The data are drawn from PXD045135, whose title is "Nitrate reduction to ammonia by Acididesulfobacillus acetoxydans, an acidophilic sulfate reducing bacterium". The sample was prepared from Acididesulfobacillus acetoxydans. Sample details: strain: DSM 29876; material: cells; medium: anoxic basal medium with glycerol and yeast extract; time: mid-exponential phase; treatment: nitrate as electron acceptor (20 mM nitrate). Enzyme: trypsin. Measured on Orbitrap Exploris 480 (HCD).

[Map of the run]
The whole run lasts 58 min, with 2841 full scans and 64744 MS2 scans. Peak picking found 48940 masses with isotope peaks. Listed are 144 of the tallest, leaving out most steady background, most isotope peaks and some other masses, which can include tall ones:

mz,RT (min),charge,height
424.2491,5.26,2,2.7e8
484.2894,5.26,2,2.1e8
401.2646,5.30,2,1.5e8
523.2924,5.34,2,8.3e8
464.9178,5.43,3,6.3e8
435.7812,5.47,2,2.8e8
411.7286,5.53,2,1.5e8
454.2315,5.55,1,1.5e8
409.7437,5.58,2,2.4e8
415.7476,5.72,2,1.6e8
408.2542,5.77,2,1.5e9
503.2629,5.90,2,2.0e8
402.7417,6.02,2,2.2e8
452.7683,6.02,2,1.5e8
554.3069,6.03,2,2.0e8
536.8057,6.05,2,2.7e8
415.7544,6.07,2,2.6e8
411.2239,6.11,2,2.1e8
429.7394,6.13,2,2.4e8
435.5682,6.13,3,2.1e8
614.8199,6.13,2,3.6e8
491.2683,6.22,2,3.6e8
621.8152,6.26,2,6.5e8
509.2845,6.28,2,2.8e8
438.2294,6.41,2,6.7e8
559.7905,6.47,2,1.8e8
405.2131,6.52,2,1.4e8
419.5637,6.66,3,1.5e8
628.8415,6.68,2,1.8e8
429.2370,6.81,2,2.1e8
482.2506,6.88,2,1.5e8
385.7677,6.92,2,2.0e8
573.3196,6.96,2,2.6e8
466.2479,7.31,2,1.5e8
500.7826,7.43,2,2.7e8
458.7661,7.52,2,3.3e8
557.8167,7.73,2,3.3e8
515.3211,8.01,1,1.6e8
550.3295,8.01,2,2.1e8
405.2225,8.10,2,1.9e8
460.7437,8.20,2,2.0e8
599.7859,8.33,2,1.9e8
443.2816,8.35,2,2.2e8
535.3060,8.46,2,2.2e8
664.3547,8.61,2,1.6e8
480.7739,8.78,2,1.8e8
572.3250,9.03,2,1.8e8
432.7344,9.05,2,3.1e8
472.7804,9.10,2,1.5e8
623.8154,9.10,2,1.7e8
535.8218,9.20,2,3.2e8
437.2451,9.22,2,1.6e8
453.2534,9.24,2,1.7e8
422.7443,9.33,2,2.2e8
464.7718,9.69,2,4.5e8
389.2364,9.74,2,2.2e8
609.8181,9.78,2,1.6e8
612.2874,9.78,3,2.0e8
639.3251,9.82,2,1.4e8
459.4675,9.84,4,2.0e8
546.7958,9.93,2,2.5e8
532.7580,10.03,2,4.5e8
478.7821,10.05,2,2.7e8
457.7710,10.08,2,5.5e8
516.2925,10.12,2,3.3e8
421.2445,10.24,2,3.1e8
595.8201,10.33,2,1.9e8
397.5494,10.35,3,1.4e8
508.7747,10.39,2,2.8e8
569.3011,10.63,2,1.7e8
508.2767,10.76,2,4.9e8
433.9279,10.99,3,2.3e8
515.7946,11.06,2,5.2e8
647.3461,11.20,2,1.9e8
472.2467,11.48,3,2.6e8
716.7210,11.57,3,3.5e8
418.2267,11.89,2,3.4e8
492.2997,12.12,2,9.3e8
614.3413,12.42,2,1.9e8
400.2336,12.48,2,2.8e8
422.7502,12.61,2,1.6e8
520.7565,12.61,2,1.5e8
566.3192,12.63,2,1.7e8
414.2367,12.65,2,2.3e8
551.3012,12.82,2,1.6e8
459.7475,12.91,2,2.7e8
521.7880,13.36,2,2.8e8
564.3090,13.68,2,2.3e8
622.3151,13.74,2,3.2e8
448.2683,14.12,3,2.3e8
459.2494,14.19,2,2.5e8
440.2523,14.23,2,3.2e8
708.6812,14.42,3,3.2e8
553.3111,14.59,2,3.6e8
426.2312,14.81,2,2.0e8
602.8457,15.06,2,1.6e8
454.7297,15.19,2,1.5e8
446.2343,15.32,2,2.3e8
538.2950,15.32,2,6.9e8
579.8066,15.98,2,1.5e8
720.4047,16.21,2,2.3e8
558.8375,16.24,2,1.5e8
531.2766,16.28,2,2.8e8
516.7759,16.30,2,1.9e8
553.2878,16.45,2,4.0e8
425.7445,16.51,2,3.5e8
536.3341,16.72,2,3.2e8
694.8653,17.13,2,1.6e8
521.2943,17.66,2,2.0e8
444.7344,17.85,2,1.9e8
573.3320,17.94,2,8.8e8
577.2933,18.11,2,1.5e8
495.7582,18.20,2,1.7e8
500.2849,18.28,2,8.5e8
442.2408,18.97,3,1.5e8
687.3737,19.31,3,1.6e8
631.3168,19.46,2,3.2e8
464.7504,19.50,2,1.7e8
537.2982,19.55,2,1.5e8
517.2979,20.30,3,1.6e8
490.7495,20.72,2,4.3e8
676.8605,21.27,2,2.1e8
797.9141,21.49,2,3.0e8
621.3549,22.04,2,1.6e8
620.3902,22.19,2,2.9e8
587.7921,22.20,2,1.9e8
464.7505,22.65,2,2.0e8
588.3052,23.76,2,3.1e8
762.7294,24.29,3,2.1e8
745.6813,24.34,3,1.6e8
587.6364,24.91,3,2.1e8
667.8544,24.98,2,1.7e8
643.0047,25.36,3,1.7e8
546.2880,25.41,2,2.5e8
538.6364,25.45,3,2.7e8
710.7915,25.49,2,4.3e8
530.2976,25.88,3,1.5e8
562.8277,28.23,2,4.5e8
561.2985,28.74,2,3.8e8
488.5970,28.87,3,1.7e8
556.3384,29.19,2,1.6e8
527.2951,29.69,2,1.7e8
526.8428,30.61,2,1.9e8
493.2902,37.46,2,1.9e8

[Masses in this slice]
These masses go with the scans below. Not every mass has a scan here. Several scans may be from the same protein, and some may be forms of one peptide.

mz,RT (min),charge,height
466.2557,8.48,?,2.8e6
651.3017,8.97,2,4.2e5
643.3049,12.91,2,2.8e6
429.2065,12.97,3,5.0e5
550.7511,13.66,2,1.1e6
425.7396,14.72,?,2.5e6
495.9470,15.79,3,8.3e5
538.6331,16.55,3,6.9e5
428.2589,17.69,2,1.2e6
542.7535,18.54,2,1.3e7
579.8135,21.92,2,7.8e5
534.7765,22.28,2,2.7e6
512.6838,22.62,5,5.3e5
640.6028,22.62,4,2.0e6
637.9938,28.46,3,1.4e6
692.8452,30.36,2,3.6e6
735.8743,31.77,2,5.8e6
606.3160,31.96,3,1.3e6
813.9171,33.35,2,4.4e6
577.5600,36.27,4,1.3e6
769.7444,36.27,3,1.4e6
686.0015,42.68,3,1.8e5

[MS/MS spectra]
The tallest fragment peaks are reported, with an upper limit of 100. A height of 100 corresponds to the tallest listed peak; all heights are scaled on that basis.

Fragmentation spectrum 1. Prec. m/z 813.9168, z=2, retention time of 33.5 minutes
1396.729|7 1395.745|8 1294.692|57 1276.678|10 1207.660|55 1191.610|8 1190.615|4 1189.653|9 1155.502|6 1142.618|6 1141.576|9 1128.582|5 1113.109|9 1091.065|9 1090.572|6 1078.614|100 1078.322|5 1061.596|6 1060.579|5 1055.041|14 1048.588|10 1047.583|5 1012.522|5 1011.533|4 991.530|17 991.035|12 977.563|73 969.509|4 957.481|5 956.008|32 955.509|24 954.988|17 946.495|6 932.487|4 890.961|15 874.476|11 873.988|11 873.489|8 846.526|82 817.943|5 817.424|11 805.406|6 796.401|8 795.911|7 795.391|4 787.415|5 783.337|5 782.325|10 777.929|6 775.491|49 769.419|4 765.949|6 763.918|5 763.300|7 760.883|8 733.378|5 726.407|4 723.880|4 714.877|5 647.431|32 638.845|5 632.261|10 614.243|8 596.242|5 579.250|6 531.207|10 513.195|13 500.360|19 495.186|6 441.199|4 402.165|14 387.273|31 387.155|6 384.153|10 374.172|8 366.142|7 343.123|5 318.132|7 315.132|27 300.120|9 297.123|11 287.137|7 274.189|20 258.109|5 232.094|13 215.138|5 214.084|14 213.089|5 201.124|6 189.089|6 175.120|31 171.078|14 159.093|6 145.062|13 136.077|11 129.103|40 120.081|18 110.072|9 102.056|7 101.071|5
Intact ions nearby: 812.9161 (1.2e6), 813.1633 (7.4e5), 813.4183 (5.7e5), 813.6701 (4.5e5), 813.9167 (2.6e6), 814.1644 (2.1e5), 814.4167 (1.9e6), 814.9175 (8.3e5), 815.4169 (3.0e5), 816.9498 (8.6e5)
Matches: {"SGSTSETMAQFLIVR": 0.99}
Ion assignments:
175.120,y_1
274.189,y_2
387.273,y_3
500.360,y_4
647.431,y_5
775.491,y_6
846.526,y_7
977.563,y_8
1078.614,y_9
1207.660,y_10
1294.692,y_11
1395.745,y_12
145.062,b_2
232.094,b_3
1061.596,y_9-NH3
1189.653,y_10-H2O
1276.678,y_11-H2O
638.845,y_11-H2O++
733.378,y_13-NH3++
214.084,b_3-H2O
315.132,b_4-H2O
402.165,b_5-H2O
531.207,b_6-H2O
632.261,b_7-H2O
763.300,b_8-H2O
805.406,precursor-NH3++
171.078,ST-H2O internal
189.089,ST internal
300.120,TSE-H2O internal
318.132,TSE internal
101.071,immonium Q
102.056,immonium E
120.081,immonium F

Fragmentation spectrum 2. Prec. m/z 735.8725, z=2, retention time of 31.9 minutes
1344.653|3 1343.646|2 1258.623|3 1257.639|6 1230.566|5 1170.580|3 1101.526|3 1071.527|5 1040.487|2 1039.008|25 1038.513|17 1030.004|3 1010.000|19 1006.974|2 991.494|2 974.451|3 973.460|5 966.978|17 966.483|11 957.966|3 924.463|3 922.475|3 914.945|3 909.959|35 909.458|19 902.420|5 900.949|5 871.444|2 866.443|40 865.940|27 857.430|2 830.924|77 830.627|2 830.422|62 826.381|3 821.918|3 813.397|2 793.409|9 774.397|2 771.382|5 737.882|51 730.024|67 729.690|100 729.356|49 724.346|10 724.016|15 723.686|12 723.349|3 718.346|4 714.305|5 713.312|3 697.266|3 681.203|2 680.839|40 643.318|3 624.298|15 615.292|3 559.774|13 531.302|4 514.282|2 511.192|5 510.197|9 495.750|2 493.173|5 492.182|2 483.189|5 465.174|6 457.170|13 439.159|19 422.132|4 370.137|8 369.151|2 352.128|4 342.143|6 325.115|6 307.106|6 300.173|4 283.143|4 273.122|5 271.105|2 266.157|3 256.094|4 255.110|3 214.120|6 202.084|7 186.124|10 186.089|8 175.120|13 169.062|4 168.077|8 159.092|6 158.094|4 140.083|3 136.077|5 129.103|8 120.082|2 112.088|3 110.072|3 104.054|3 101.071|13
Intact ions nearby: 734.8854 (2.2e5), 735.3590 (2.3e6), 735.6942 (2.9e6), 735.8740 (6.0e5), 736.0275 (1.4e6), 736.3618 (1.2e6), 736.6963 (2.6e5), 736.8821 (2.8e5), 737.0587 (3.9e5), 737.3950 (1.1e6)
Matches: {"NVSVFMPYADSLK": 0.90}
Ion assignments:
793.409,y_7
924.463,y_8
1071.527,y_9
1170.580,y_10
1257.639,y_11
214.120,b_2
129.103,y_1-H2O
283.143,b_3-H2O
991.494,b_9-H2O
186.124,a_2
104.054,immonium M
120.082,immonium F
136.077,immonium Y

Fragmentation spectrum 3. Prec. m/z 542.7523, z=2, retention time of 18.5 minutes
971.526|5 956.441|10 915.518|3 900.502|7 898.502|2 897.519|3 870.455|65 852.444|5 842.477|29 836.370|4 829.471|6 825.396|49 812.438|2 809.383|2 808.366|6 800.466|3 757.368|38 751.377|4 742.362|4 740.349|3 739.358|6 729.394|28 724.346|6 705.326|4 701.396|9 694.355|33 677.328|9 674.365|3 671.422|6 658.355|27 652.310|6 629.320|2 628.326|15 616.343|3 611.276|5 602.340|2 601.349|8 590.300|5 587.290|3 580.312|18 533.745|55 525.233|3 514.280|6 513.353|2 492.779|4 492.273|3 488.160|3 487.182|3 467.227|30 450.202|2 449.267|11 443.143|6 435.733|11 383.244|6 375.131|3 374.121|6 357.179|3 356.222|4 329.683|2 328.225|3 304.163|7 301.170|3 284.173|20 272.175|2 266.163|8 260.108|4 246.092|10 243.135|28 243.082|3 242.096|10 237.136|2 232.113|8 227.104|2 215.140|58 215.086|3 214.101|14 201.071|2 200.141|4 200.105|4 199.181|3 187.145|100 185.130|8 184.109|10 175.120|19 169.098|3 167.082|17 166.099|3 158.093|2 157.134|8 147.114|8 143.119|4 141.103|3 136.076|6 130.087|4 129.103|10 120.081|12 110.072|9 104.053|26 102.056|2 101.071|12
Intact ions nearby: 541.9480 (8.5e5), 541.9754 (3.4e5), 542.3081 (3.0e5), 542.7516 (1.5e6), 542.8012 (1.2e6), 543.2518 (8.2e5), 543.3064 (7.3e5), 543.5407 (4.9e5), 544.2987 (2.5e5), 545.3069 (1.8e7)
Matches: {"QMMNIYER": 0.99}
Ion assignments:
175.120,y_1
304.163,y_2
467.227,y_3
580.312,y_4
694.355,y_5
825.396,y_6
956.441,y_7
260.108,b_2
158.093,y_1-NH3
450.202,y_3-NH3
677.328,y_5-NH3
808.366,y_6-NH3
242.096,b_2-H2O
243.082,b_2-NH3
374.121,b_3-NH3
487.182,b_4-H2O
101.071,a_1
232.113,a_2
533.745,precursor-H2O++
102.056,immonium E
104.053,immonium M
136.076,immonium Y
Further peaks fit a co-eluting peptide: TLLENMVHK (2+, m/z 542.80): y_1 147.114, b_2 215.140, y_2 284.173, b_3 328.225, y_3 383.244, y_4 514.280, y_5 628.326, y_6 757.368, y_7 870.455

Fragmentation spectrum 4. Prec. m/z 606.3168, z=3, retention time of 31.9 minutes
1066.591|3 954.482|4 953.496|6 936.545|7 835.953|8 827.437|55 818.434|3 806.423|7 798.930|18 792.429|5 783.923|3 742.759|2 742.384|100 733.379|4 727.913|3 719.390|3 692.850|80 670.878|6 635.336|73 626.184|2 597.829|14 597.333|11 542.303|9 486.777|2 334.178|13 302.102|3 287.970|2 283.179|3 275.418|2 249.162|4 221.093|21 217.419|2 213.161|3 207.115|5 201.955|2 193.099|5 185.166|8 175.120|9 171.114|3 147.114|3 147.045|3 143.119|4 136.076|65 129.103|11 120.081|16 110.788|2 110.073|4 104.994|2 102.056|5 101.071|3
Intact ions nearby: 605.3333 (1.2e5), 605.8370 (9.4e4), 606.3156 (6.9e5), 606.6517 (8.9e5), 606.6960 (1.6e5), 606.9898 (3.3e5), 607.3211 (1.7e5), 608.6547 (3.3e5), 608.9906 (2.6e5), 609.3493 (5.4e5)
Matches: {"YGIVDGELFSERLYR": 0.99}
Ion assignments:
175.120,y_1
542.303,y_8++
635.336,y_10++
692.850,y_11++
742.384,y_12++
798.930,y_13++
827.437,y_14++
221.093,b_2
334.178,b_3
719.390,y_5-NH3
806.423,y_6-NH3
953.496,y_7-NH3
733.379,y_12-H2O++
818.434,y_14-H2O++
193.099,a_2
143.119,GI-CO internal
171.114,GI internal
185.166,IV-CO internal
213.161,IV internal
302.102,DGE internal
102.056,immonium E
120.081,immonium F
136.076,immonium Y

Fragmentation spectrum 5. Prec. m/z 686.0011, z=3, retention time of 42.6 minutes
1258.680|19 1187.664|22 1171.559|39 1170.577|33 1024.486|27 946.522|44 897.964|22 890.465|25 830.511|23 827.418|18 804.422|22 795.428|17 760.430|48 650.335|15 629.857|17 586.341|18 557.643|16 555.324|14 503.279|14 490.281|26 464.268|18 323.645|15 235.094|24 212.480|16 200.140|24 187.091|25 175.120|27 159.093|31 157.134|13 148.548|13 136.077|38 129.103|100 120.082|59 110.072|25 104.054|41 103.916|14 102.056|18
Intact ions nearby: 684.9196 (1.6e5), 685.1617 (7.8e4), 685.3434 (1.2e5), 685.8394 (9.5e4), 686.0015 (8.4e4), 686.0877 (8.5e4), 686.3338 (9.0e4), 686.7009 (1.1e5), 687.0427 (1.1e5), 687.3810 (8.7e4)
Matches: {"MMADWYAQLWAESLGKR": 0.90}
Ion assignments:
175.120,y_1
760.430,y_7
946.522,y_8
1187.664,y_10
1258.680,y_11
629.857,y_11++
804.422,y_13++
795.428,y_13-H2O++
235.094,a_2
102.056,immonium E
104.054,immonium M
136.077,immonium Y
159.093,immonium W

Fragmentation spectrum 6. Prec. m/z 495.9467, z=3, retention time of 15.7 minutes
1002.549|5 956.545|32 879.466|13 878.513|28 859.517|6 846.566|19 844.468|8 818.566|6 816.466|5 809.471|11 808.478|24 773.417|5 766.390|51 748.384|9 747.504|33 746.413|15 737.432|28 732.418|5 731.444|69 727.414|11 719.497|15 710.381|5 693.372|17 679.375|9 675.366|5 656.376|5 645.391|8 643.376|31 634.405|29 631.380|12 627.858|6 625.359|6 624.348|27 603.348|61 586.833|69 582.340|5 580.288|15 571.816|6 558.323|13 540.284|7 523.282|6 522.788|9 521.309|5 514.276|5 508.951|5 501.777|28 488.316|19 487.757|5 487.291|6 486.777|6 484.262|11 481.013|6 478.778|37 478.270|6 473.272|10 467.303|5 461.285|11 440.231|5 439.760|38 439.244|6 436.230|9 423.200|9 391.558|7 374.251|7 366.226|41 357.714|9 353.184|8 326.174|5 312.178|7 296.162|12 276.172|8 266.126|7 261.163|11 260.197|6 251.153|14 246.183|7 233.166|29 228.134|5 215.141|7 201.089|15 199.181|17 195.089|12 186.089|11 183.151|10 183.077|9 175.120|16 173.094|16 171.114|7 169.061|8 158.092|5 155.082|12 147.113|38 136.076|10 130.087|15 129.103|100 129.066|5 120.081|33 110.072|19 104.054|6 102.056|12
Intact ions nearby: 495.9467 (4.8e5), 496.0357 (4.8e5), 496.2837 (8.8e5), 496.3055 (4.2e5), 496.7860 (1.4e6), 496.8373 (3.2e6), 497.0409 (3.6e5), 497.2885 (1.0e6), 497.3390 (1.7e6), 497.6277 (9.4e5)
Matches: {"EALGLGHAIYSARK": 0.99}
Ion assignments:
147.113,y_1
374.251,y_3
461.285,y_4
624.348,y_5
737.432,y_6
808.478,y_7
473.272,y_8++
1002.549,y_9
501.777,y_9++
558.323,y_10++
586.833,y_11++
391.558,y_11+++
643.376,y_12++
201.089,b_2
129.103,y_1-H2O
130.087,y_1-NH3
183.077,b_2-H2O
296.162,b_3-H2O
353.184,b_4-H2O
523.282,b_6-H2O
844.468,b_9-H2O
102.056,a_1
173.094,a_2
228.134,GLG internal
266.126,GHA internal
110.072,immonium H
136.076,immonium Y

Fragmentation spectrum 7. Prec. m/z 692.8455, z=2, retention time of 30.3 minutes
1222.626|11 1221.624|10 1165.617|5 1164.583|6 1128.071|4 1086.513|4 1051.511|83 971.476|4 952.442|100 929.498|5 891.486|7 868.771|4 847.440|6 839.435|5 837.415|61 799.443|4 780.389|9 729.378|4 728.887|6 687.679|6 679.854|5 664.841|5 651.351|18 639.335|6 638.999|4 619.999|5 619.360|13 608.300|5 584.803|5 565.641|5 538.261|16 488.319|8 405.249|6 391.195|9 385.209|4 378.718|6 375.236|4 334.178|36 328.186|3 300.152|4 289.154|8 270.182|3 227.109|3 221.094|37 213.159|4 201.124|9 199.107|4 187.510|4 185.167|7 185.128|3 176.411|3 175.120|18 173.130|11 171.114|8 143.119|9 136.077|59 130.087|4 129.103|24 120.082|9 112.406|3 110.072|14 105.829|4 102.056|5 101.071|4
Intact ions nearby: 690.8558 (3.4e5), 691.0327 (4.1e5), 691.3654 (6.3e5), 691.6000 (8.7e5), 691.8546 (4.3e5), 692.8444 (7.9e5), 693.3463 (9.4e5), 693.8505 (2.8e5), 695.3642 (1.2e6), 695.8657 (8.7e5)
Relative to scan 4, the neutral mass is about 432.25 Da lighter. The peaks in common include scan 4's b_2, b_3 and y_1.
Matches: {"YGIVDGELFSER": 0.99}
Ion assignments:
175.120,y_1
391.195,y_3
538.261,y_4
651.351,y_5
780.389,y_6
837.415,y_7
952.442,y_8
1051.511,y_9
1221.624,y_11
221.094,b_2
334.178,b_3
143.119,GI-CO internal
171.114,GI internal
185.167,IV-CO internal
213.159,IV internal
270.182,GIV internal
328.186,IVD internal
385.209,GIVD internal
102.056,immonium E
120.082,immonium F
136.077,immonium Y
1222.626,y_11 M+1

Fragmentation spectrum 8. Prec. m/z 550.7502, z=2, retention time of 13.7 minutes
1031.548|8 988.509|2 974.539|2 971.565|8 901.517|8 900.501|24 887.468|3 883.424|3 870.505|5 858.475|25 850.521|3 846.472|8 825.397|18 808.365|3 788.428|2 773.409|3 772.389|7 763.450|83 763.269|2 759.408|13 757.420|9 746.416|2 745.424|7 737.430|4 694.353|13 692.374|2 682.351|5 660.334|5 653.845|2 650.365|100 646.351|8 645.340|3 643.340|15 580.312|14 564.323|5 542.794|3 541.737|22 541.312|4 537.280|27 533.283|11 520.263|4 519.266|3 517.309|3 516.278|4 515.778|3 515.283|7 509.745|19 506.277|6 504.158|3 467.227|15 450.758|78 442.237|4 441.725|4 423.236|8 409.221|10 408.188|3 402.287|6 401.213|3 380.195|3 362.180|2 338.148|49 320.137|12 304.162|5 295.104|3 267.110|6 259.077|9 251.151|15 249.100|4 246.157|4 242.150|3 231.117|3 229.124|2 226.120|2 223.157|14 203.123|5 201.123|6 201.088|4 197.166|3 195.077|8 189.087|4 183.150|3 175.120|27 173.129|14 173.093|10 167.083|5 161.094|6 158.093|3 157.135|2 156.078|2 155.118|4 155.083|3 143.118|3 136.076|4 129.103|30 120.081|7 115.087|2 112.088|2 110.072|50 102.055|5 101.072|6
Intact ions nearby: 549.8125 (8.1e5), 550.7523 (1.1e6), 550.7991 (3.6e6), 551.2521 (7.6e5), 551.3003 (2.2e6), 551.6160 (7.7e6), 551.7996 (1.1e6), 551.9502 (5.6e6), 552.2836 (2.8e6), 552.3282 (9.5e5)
Compared with scan 3, this peptide measures about 16.00 Da heavier. Recurring here: scan 3's y_1, y_2, y_3, y_4, y_5 and y_6.
Matches: {"QM(ox)MNIYER": 0.90}
Ion assignments:
175.120,y_1
304.162,y_2
467.227,y_3
580.312,y_4
694.353,y_5
825.397,y_6
158.093,y_1-NH3
808.365,y_6-NH3
259.077,b_2-NH3
504.158,b_4-NH3
101.072,a_1
102.055,immonium E
112.088,immonium R-NH3
136.076,immonium Y
Further peaks fit a co-eluting peptide: AEHLLQYAR (2+, m/z 550.80): b_2 201.088, y_2 246.157, b_3 338.148, y_3 409.221, y_4 537.280, y_5 650.365, b_6 692.374, y_6 763.450

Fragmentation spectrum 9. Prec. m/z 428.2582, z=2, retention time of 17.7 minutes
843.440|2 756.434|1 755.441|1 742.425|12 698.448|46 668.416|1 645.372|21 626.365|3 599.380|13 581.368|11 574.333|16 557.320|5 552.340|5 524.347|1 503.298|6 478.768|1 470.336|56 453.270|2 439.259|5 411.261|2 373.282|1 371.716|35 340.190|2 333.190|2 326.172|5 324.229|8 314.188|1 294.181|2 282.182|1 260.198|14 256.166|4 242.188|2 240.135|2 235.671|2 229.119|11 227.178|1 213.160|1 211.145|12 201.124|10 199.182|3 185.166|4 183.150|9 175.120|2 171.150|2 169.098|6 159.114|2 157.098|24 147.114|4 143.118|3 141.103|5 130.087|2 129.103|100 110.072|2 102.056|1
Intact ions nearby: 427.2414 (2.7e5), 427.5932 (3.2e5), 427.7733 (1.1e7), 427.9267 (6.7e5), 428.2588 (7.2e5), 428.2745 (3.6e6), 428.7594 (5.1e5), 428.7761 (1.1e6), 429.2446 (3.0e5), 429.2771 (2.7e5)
Matches: {"IPAAGLGTR": 0.99}
Ion assignments:
175.120,y_1
333.190,y_3
503.298,y_5
574.333,y_6
645.372,y_7
742.425,y_8
371.716,y_8++
211.145,b_2
282.182,b_3
183.150,a_2
240.135,PAA internal

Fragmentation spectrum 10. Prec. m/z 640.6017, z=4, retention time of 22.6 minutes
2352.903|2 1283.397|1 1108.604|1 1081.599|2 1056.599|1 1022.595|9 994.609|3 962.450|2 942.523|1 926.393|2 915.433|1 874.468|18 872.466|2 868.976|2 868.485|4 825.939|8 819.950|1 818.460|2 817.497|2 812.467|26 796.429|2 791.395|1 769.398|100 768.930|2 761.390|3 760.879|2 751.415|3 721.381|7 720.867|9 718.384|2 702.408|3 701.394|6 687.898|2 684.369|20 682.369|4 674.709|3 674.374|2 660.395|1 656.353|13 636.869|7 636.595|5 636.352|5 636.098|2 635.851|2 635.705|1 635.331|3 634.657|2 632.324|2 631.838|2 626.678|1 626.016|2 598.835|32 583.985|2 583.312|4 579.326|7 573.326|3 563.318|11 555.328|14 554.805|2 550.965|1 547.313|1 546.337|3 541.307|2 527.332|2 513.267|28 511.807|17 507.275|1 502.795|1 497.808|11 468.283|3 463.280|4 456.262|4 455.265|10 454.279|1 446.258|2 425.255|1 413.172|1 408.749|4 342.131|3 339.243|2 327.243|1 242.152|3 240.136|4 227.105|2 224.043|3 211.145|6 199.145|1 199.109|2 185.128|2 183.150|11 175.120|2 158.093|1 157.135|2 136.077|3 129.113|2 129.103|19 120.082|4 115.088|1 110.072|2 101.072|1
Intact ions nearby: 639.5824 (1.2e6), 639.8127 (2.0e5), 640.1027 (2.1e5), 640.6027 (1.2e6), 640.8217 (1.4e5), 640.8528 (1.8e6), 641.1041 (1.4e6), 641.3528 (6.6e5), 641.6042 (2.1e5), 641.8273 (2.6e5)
Matches: {"ARDLVEKPLPEDAPPDRLAIMGR": 0.99}
Ion assignments:
175.120,y_1
547.313,y_5
660.395,y_6
408.749,y_7++
563.318,y_10++
598.835,y_11++
656.353,y_12++
720.867,y_13++
769.398,y_14++
513.267,y_14+++
825.939,y_15++
550.965,y_15+++
874.468,y_16++
583.312,y_16+++
626.016,y_17+++
456.262,b_4
555.328,b_5
684.369,b_6
812.467,b_7
455.265,b_8++
1022.595,b_9
511.807,b_9++
682.369,b_12++
872.466,b_16++
158.093,y_1-NH3
1108.604,y_10-NH3
554.805,y_10-NH3++
760.879,y_14-NH3++
446.258,b_8-H2O++
502.795,b_9-H2O++
527.332,a_5
994.609,a_9
636.098,precursor-H2O++++
636.352,precursor-NH3++++
157.135,LA-CO internal
183.150,PL-CO internal
185.128,LA internal
199.109,PE-CO internal
211.145,PL internal
227.105,PE internal
339.243,KPL internal
342.131,PED internal
413.172,PEDA internal
468.283,EKPL internal
579.326,PPDRL internal
129.113,immonium R

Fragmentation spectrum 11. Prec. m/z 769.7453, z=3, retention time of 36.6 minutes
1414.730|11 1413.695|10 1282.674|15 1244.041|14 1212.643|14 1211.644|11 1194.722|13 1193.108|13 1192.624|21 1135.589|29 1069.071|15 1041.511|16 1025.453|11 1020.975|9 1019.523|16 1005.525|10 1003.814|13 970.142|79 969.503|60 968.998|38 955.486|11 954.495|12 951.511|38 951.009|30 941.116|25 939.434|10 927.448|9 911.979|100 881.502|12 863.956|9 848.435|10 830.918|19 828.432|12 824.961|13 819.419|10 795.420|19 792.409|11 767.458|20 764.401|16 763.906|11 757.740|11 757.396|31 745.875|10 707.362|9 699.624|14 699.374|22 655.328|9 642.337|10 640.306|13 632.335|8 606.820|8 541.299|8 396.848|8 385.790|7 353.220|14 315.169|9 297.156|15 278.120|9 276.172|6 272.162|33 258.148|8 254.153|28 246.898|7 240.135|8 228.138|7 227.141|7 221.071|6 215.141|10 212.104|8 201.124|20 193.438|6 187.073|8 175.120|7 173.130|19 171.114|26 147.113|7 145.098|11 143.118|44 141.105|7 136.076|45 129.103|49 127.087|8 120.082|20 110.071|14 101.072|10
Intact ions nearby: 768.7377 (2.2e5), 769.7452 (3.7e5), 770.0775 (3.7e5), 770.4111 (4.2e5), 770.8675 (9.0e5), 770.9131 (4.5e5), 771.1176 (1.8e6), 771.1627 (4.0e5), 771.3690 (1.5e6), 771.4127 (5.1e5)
Matches: {"GITVNPAQLMAGISHAAWREGK": 0.99}
Ion assignments:
147.113,y_1
954.495,y_8
1211.644,y_11
1282.674,y_12
1413.695,y_13
707.362,y_13++
763.906,y_14++
911.979,y_17++
968.998,y_18++
1069.071,y_20++
171.114,b_2
272.162,b_3
129.103,y_1-H2O
315.169,y_3-H2O
819.419,y_15-NH3++
254.153,b_3-H2O
353.220,b_4-H2O
764.401,b_8-NH3
1135.589,b_12-H2O
143.118,a_2
240.135,GIS-H2O internal
258.148,GIS internal
297.156,PAQ internal
101.072,immonium Q
110.071,immonium H
969.503,y_18++ M+1
1212.643,y_11 M+1

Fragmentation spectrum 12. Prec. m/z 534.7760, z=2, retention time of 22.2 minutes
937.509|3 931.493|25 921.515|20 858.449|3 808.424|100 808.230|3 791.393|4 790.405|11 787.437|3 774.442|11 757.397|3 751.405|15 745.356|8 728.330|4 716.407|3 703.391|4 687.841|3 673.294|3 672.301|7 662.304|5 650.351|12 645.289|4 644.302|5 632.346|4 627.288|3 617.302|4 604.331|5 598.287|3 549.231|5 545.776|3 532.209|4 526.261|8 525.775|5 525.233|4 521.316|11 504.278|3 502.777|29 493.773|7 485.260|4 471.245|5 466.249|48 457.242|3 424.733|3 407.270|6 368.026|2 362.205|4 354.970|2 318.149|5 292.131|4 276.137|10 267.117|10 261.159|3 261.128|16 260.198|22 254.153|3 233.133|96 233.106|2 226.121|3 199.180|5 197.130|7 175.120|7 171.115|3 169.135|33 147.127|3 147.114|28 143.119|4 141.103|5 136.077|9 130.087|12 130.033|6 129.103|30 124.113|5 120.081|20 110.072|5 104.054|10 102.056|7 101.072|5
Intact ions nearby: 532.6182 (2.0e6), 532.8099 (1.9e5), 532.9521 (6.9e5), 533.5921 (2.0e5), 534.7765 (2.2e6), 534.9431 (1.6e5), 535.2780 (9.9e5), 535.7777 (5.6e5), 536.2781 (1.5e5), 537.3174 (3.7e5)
Matches: {"M(ox)LGTENFLK": 0.99}
Ion assignments:
147.114,y_1
260.198,y_2
407.270,y_3
521.316,y_4
261.159,y_4++
650.351,y_5
751.405,y_6
808.424,y_7
921.515,y_8
261.128,b_2
318.149,b_3
129.103,y_1-H2O
130.087,y_1-NH3
504.278,y_4-NH3
632.346,y_5-H2O
790.405,y_7-H2O
791.393,y_7-NH3
197.130,b_2-CH4SO
254.153,b_3-CH4SO
598.287,b_6-CH4SO
745.356,b_7-CH4SO
233.133,a_2
502.777,precursor-CH4SO++
525.775,precursor-H2O++
526.261,precursor-NH3++
143.119,LG-CO internal
171.115,LG internal
102.056,immonium E
104.054,immonium M
120.081,immonium F
Further peaks fit a co-eluting peptide: MYAVIETGGK (2+, m/z 534.78): y_4 362.205, y_6 604.331, y_8 774.442, y_9 937.509

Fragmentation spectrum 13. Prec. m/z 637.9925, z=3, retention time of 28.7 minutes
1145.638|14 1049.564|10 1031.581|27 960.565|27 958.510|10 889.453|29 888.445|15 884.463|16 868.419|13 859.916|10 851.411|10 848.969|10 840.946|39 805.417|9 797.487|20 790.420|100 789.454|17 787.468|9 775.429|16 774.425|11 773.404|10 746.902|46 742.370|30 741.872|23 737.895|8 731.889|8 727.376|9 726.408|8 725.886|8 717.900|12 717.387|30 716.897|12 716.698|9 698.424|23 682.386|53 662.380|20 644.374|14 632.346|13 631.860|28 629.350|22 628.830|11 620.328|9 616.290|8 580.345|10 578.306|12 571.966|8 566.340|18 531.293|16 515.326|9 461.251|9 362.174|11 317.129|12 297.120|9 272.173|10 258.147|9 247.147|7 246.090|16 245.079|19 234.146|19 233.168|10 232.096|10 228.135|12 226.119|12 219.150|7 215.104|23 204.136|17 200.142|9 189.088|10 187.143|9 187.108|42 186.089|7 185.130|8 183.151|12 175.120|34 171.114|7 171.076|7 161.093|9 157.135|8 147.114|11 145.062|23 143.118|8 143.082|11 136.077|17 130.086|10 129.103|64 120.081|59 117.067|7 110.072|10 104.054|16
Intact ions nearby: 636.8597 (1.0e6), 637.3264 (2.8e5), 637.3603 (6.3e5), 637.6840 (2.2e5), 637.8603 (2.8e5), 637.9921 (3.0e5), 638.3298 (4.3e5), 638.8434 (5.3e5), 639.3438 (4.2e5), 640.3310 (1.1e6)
Against scan 1, the neutral mass is about 285.14 Da heavier. The peaks in common include scan 1's b_2, b_3 and y_1.
Matches: {"SGSTSETMAQFLIVRER": 0.99}
Ion assignments:
175.120,y_1
566.340,y_9++
631.860,y_10++
682.386,y_11++
746.902,y_12++
790.420,y_13++
840.946,y_14++
884.463,y_15++
145.062,b_2
232.096,b_3
737.895,y_12-H2O++
117.067,a_2
104.054,immonium M
120.081,immonium F

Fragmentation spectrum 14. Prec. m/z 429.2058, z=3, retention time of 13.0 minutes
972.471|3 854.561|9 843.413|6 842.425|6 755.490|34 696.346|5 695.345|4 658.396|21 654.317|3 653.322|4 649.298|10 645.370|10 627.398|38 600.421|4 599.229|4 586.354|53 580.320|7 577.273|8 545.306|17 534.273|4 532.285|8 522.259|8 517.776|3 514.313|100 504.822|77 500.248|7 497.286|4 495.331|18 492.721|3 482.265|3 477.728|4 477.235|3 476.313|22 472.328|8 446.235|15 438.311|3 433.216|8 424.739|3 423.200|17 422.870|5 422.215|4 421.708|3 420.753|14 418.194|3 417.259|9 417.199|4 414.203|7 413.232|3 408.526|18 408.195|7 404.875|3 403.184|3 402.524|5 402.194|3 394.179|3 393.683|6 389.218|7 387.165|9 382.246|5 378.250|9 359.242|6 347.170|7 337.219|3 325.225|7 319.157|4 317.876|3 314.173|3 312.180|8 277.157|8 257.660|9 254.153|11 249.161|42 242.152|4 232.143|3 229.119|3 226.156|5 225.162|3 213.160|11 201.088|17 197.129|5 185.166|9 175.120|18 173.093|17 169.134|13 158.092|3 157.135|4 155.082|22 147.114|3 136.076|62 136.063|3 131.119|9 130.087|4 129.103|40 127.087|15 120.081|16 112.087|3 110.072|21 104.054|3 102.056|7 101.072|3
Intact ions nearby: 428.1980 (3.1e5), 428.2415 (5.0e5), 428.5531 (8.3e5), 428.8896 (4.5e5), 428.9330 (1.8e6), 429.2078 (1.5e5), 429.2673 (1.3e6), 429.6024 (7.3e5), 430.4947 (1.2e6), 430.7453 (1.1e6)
Matches: {"RDDLHDDLMR": 0.90}
Ion assignments:
175.120,y_1
534.273,y_4
649.298,y_5
393.683,y_6++
387.165,b_3
500.248,b_4
319.157,b_5++
158.092,y_1-NH3
423.200,precursor-H2O+++
104.054,immonium M
110.072,immonium H
112.087,immonium R-NH3
Further peaks fit a co-eluting peptide: IYGPVKLPGKGR (3+, m/z 428.93): y_2 232.143, b_2 277.157, y_4 417.259, y_5 514.313, y_6 627.398, b_6 658.396, y_7 755.490, y_8 854.561

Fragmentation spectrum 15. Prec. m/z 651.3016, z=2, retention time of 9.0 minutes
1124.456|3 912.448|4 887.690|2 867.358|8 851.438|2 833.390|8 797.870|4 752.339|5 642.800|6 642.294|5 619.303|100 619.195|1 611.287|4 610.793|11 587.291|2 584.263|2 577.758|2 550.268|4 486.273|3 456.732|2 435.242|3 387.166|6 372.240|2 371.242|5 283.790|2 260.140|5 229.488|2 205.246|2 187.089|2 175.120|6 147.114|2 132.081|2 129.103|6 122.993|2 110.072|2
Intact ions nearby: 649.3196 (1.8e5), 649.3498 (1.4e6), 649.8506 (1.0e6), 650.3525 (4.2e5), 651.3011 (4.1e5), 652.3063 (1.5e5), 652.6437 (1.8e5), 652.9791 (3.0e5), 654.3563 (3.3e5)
Relative to scan 14, the neutral mass is about 15.99 Da heavier. Shared peaks include that scan's b_3 and y_1. Shifted by that mass: that scan's y_4 to 550.268.
Matches: {"RDDLHDDLM(ox)R": 0.90}
Ion assignments:
175.120,y_1
435.242,y_3
550.268,y_4
387.166,b_3
752.339,b_6
867.358,b_7
371.242,y_3-CH4SO
486.273,y_4-CH4SO
851.438,y_7-CH4SO
619.303,b_5-H2O
642.294,precursor-H2O++
110.072,immonium H
642.800,precursor-H2O++ M+1

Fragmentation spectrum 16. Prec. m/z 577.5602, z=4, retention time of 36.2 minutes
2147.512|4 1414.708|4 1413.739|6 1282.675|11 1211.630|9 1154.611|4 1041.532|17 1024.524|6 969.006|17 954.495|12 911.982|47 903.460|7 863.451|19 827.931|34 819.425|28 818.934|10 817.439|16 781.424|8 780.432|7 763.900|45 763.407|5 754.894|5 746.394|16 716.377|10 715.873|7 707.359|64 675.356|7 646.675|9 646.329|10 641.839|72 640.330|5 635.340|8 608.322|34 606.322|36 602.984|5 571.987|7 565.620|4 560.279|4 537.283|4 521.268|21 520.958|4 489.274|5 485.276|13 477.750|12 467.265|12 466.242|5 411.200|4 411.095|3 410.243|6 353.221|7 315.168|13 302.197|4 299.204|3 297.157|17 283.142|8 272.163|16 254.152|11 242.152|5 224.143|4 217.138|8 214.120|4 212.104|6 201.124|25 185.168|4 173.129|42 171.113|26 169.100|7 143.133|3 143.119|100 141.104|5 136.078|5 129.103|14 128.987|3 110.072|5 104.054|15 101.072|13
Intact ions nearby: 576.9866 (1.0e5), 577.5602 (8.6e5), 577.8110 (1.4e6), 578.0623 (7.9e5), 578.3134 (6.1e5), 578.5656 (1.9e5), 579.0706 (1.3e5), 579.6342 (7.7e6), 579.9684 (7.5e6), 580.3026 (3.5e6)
The same neutral mass as scan 11, in a different charge state and at about the same time. The peaks in common include that scan's b_3, y_8, y_11, y_12, y_13++, y_14++, y_17++ and y_18++.
Matches: {"GITVNPAQLMAGISHAAWREGK": 0.99}
Ion assignments:
489.274,y_4
675.356,y_5
746.394,y_6
817.439,y_7
954.495,y_8
477.750,y_8++
1041.532,y_9
521.268,y_9++
1154.611,y_10
1211.630,y_11
606.322,y_11++
1282.675,y_12
641.839,y_12++
707.359,y_13++
763.900,y_14++
827.931,y_15++
863.451,y_16++
911.982,y_17++
608.322,y_17+++
969.006,y_18++
646.329,y_18+++
171.113,b_2
272.163,b_3
485.276,b_5
781.424,b_8
129.103,y_1-H2O
315.168,y_3-H2O
754.894,y_14-H2O++
818.934,y_15-H2O++
819.425,y_15-NH3++
903.460,y_17-NH3++
254.152,b_3-H2O
353.221,b_4-H2O
467.265,b_5-H2O
763.407,b_8-H2O
143.119,a_2
141.104,PA-CO internal
169.100,PA internal
173.129,TV-CO internal
201.124,TV internal
212.104,NP internal
214.120,VN internal
242.152,QL internal
283.142,NPA internal
297.157,PAQ internal
410.243,PAQL internal
411.200,NPAQ internal
101.072,immonium Q
104.054,immonium M
110.072,immonium H

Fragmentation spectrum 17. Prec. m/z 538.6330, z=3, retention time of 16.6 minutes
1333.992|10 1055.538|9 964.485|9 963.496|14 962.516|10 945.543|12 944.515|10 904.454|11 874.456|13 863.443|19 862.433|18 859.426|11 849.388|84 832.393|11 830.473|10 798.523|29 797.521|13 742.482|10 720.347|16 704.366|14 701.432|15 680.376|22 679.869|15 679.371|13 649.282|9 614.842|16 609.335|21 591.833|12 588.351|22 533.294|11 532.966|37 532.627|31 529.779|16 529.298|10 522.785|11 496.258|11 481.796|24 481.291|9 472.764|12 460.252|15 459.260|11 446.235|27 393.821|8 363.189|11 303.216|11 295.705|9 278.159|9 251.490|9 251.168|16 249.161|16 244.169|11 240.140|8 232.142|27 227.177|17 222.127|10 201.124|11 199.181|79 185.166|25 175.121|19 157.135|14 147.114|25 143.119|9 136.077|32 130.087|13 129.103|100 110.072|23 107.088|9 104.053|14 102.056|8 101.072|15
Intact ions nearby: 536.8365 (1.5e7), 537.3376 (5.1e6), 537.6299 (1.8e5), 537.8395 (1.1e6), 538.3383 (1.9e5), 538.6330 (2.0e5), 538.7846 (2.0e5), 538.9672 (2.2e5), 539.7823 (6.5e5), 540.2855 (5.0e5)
Matches: {"QKEALGLGHAIYSAR": 0.99}
Ion assignments:
175.121,y_1
496.258,y_4
609.335,y_5
680.376,y_6
874.456,y_8
522.785,y_10++
614.842,y_12++
679.371,y_13++
101.072,a_1
532.627,precursor-H2O+++
102.056,immonium E
110.072,immonium H
136.077,immonium Y
532.966,precursor-H2O+++ M+1
679.869,y_13++ M+1

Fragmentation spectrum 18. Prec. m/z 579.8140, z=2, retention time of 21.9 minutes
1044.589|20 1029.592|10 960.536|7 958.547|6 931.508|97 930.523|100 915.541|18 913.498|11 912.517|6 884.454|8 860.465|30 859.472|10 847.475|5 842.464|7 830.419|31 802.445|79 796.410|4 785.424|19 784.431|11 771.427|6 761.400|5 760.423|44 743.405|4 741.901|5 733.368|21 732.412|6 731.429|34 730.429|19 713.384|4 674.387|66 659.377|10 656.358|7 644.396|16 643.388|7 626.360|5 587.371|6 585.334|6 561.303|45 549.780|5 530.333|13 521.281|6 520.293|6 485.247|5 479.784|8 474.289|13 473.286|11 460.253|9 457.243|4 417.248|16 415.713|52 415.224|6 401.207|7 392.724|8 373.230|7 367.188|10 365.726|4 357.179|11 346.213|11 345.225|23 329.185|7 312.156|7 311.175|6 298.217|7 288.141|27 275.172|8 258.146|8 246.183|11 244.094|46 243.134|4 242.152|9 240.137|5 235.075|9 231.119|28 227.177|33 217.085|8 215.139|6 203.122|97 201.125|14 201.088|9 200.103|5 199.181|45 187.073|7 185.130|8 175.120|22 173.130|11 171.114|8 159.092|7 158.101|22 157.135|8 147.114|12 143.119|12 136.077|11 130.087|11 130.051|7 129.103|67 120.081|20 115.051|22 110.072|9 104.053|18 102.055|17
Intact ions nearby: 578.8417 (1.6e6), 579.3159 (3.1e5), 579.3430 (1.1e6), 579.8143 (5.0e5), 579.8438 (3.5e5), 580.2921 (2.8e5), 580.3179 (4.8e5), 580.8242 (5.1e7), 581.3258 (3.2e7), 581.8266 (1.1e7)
Matches: {"GGEIQLTDGLR": 0.99}
Ion assignments:
175.120,y_1
345.225,y_3
460.253,y_4
561.303,y_5
674.387,y_6
802.445,y_7
115.051,b_2
244.094,b_3
357.179,b_4
329.185,y_6-NH3++
784.431,y_7-H2O
785.424,y_7-NH3
392.724,y_7-H2O++
102.055,immonium E
Further peaks fit a co-eluting peptide: ILAESGIGAGLR (2+, m/z 578.84): b_2 227.177, y_5 473.286, y_7 643.388, y_8 730.429, y_9 859.472

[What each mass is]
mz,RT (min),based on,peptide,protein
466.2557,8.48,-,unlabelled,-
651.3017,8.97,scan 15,RDDLHDDLM(ox)R,UTP--glucose-1-phosphate uridylyltransferase (A0A8S0WVJ6)
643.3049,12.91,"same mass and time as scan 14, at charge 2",RDDLHDDLMR,UTP--glucose-1-phosphate uridylyltransferase (A0A8S0WVJ6)
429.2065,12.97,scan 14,RDDLHDDLMR,UTP--glucose-1-phosphate uridylyltransferase (A0A8S0WVJ6)
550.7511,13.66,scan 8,QM(ox)MNIYER,UTP--glucose-1-phosphate uridylyltransferase (A0A8S0WVJ6)
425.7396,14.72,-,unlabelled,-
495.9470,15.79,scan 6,EALGLGHAIYSARK,UTP--glucose-1-phosphate uridylyltransferase (A0A8S0WVJ6)
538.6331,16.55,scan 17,QKEALGLGHAIYSAR,UTP--glucose-1-phosphate uridylyltransferase (A0A8S0WVJ6)
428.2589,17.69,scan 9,IPAAGLGTR,UTP--glucose-1-phosphate uridylyltransferase (A0A8S0WVJ6)
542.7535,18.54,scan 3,QMMNIYER,UTP--glucose-1-phosphate uridylyltransferase (A0A8S0WVJ6)
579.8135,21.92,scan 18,GGEIQLTDGLR,UTP--glucose-1-phosphate uridylyltransferase (A0A8S0WVJ6)
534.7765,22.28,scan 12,M(ox)LGTENFLK,pgi
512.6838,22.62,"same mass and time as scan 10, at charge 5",ARDLVEKPLPEDAPPDRLAIMGR,UTP--glucose-1-phosphate uridylyltransferase (A0A8S0WVJ6)
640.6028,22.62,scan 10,ARDLVEKPLPEDAPPDRLAIMGR,UTP--glucose-1-phosphate uridylyltransferase (A0A8S0WVJ6)
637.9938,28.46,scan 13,SGSTSETMAQFLIVRER,pgi
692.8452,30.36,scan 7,YGIVDGELFSER,UTP--glucose-1-phosphate uridylyltransferase (A0A8S0WVJ6)
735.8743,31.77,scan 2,NVSVFMPYADSLK,pgi
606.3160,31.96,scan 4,YGIVDGELFSERLYR,UTP--glucose-1-phosphate uridylyltransferase (A0A8S0WVJ6)
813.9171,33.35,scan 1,SGSTSETMAQFLIVR,pgi
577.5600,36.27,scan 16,GITVNPAQLMAGISHAAWREGK,pgi
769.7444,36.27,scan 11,GITVNPAQLMAGISHAAWREGK,pgi
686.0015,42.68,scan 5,MMADWYAQLWAESLGKR,pgi

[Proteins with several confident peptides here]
- Scans 1, 2, 5, 11, 12, 13 and 16: 6 peptides of Glucose-6-phosphate isomerase (pgi, A0A8S0XBH7). These scans cover residues 1-9, 151-167 and 250-301 of its 468 residues.
- Scans 3, 4, 6, 7, 8, 9, 10, 14, 15, 17 and 18: 9 peptides of UTP--glucose-1-phosphate uridylyltransferase (DEACI_0267, A0A8S0WVJ6). These scans cover residues 9-17, 104-119, 144-151, 170-207, 226-236 and 273-282 of its 295 residues.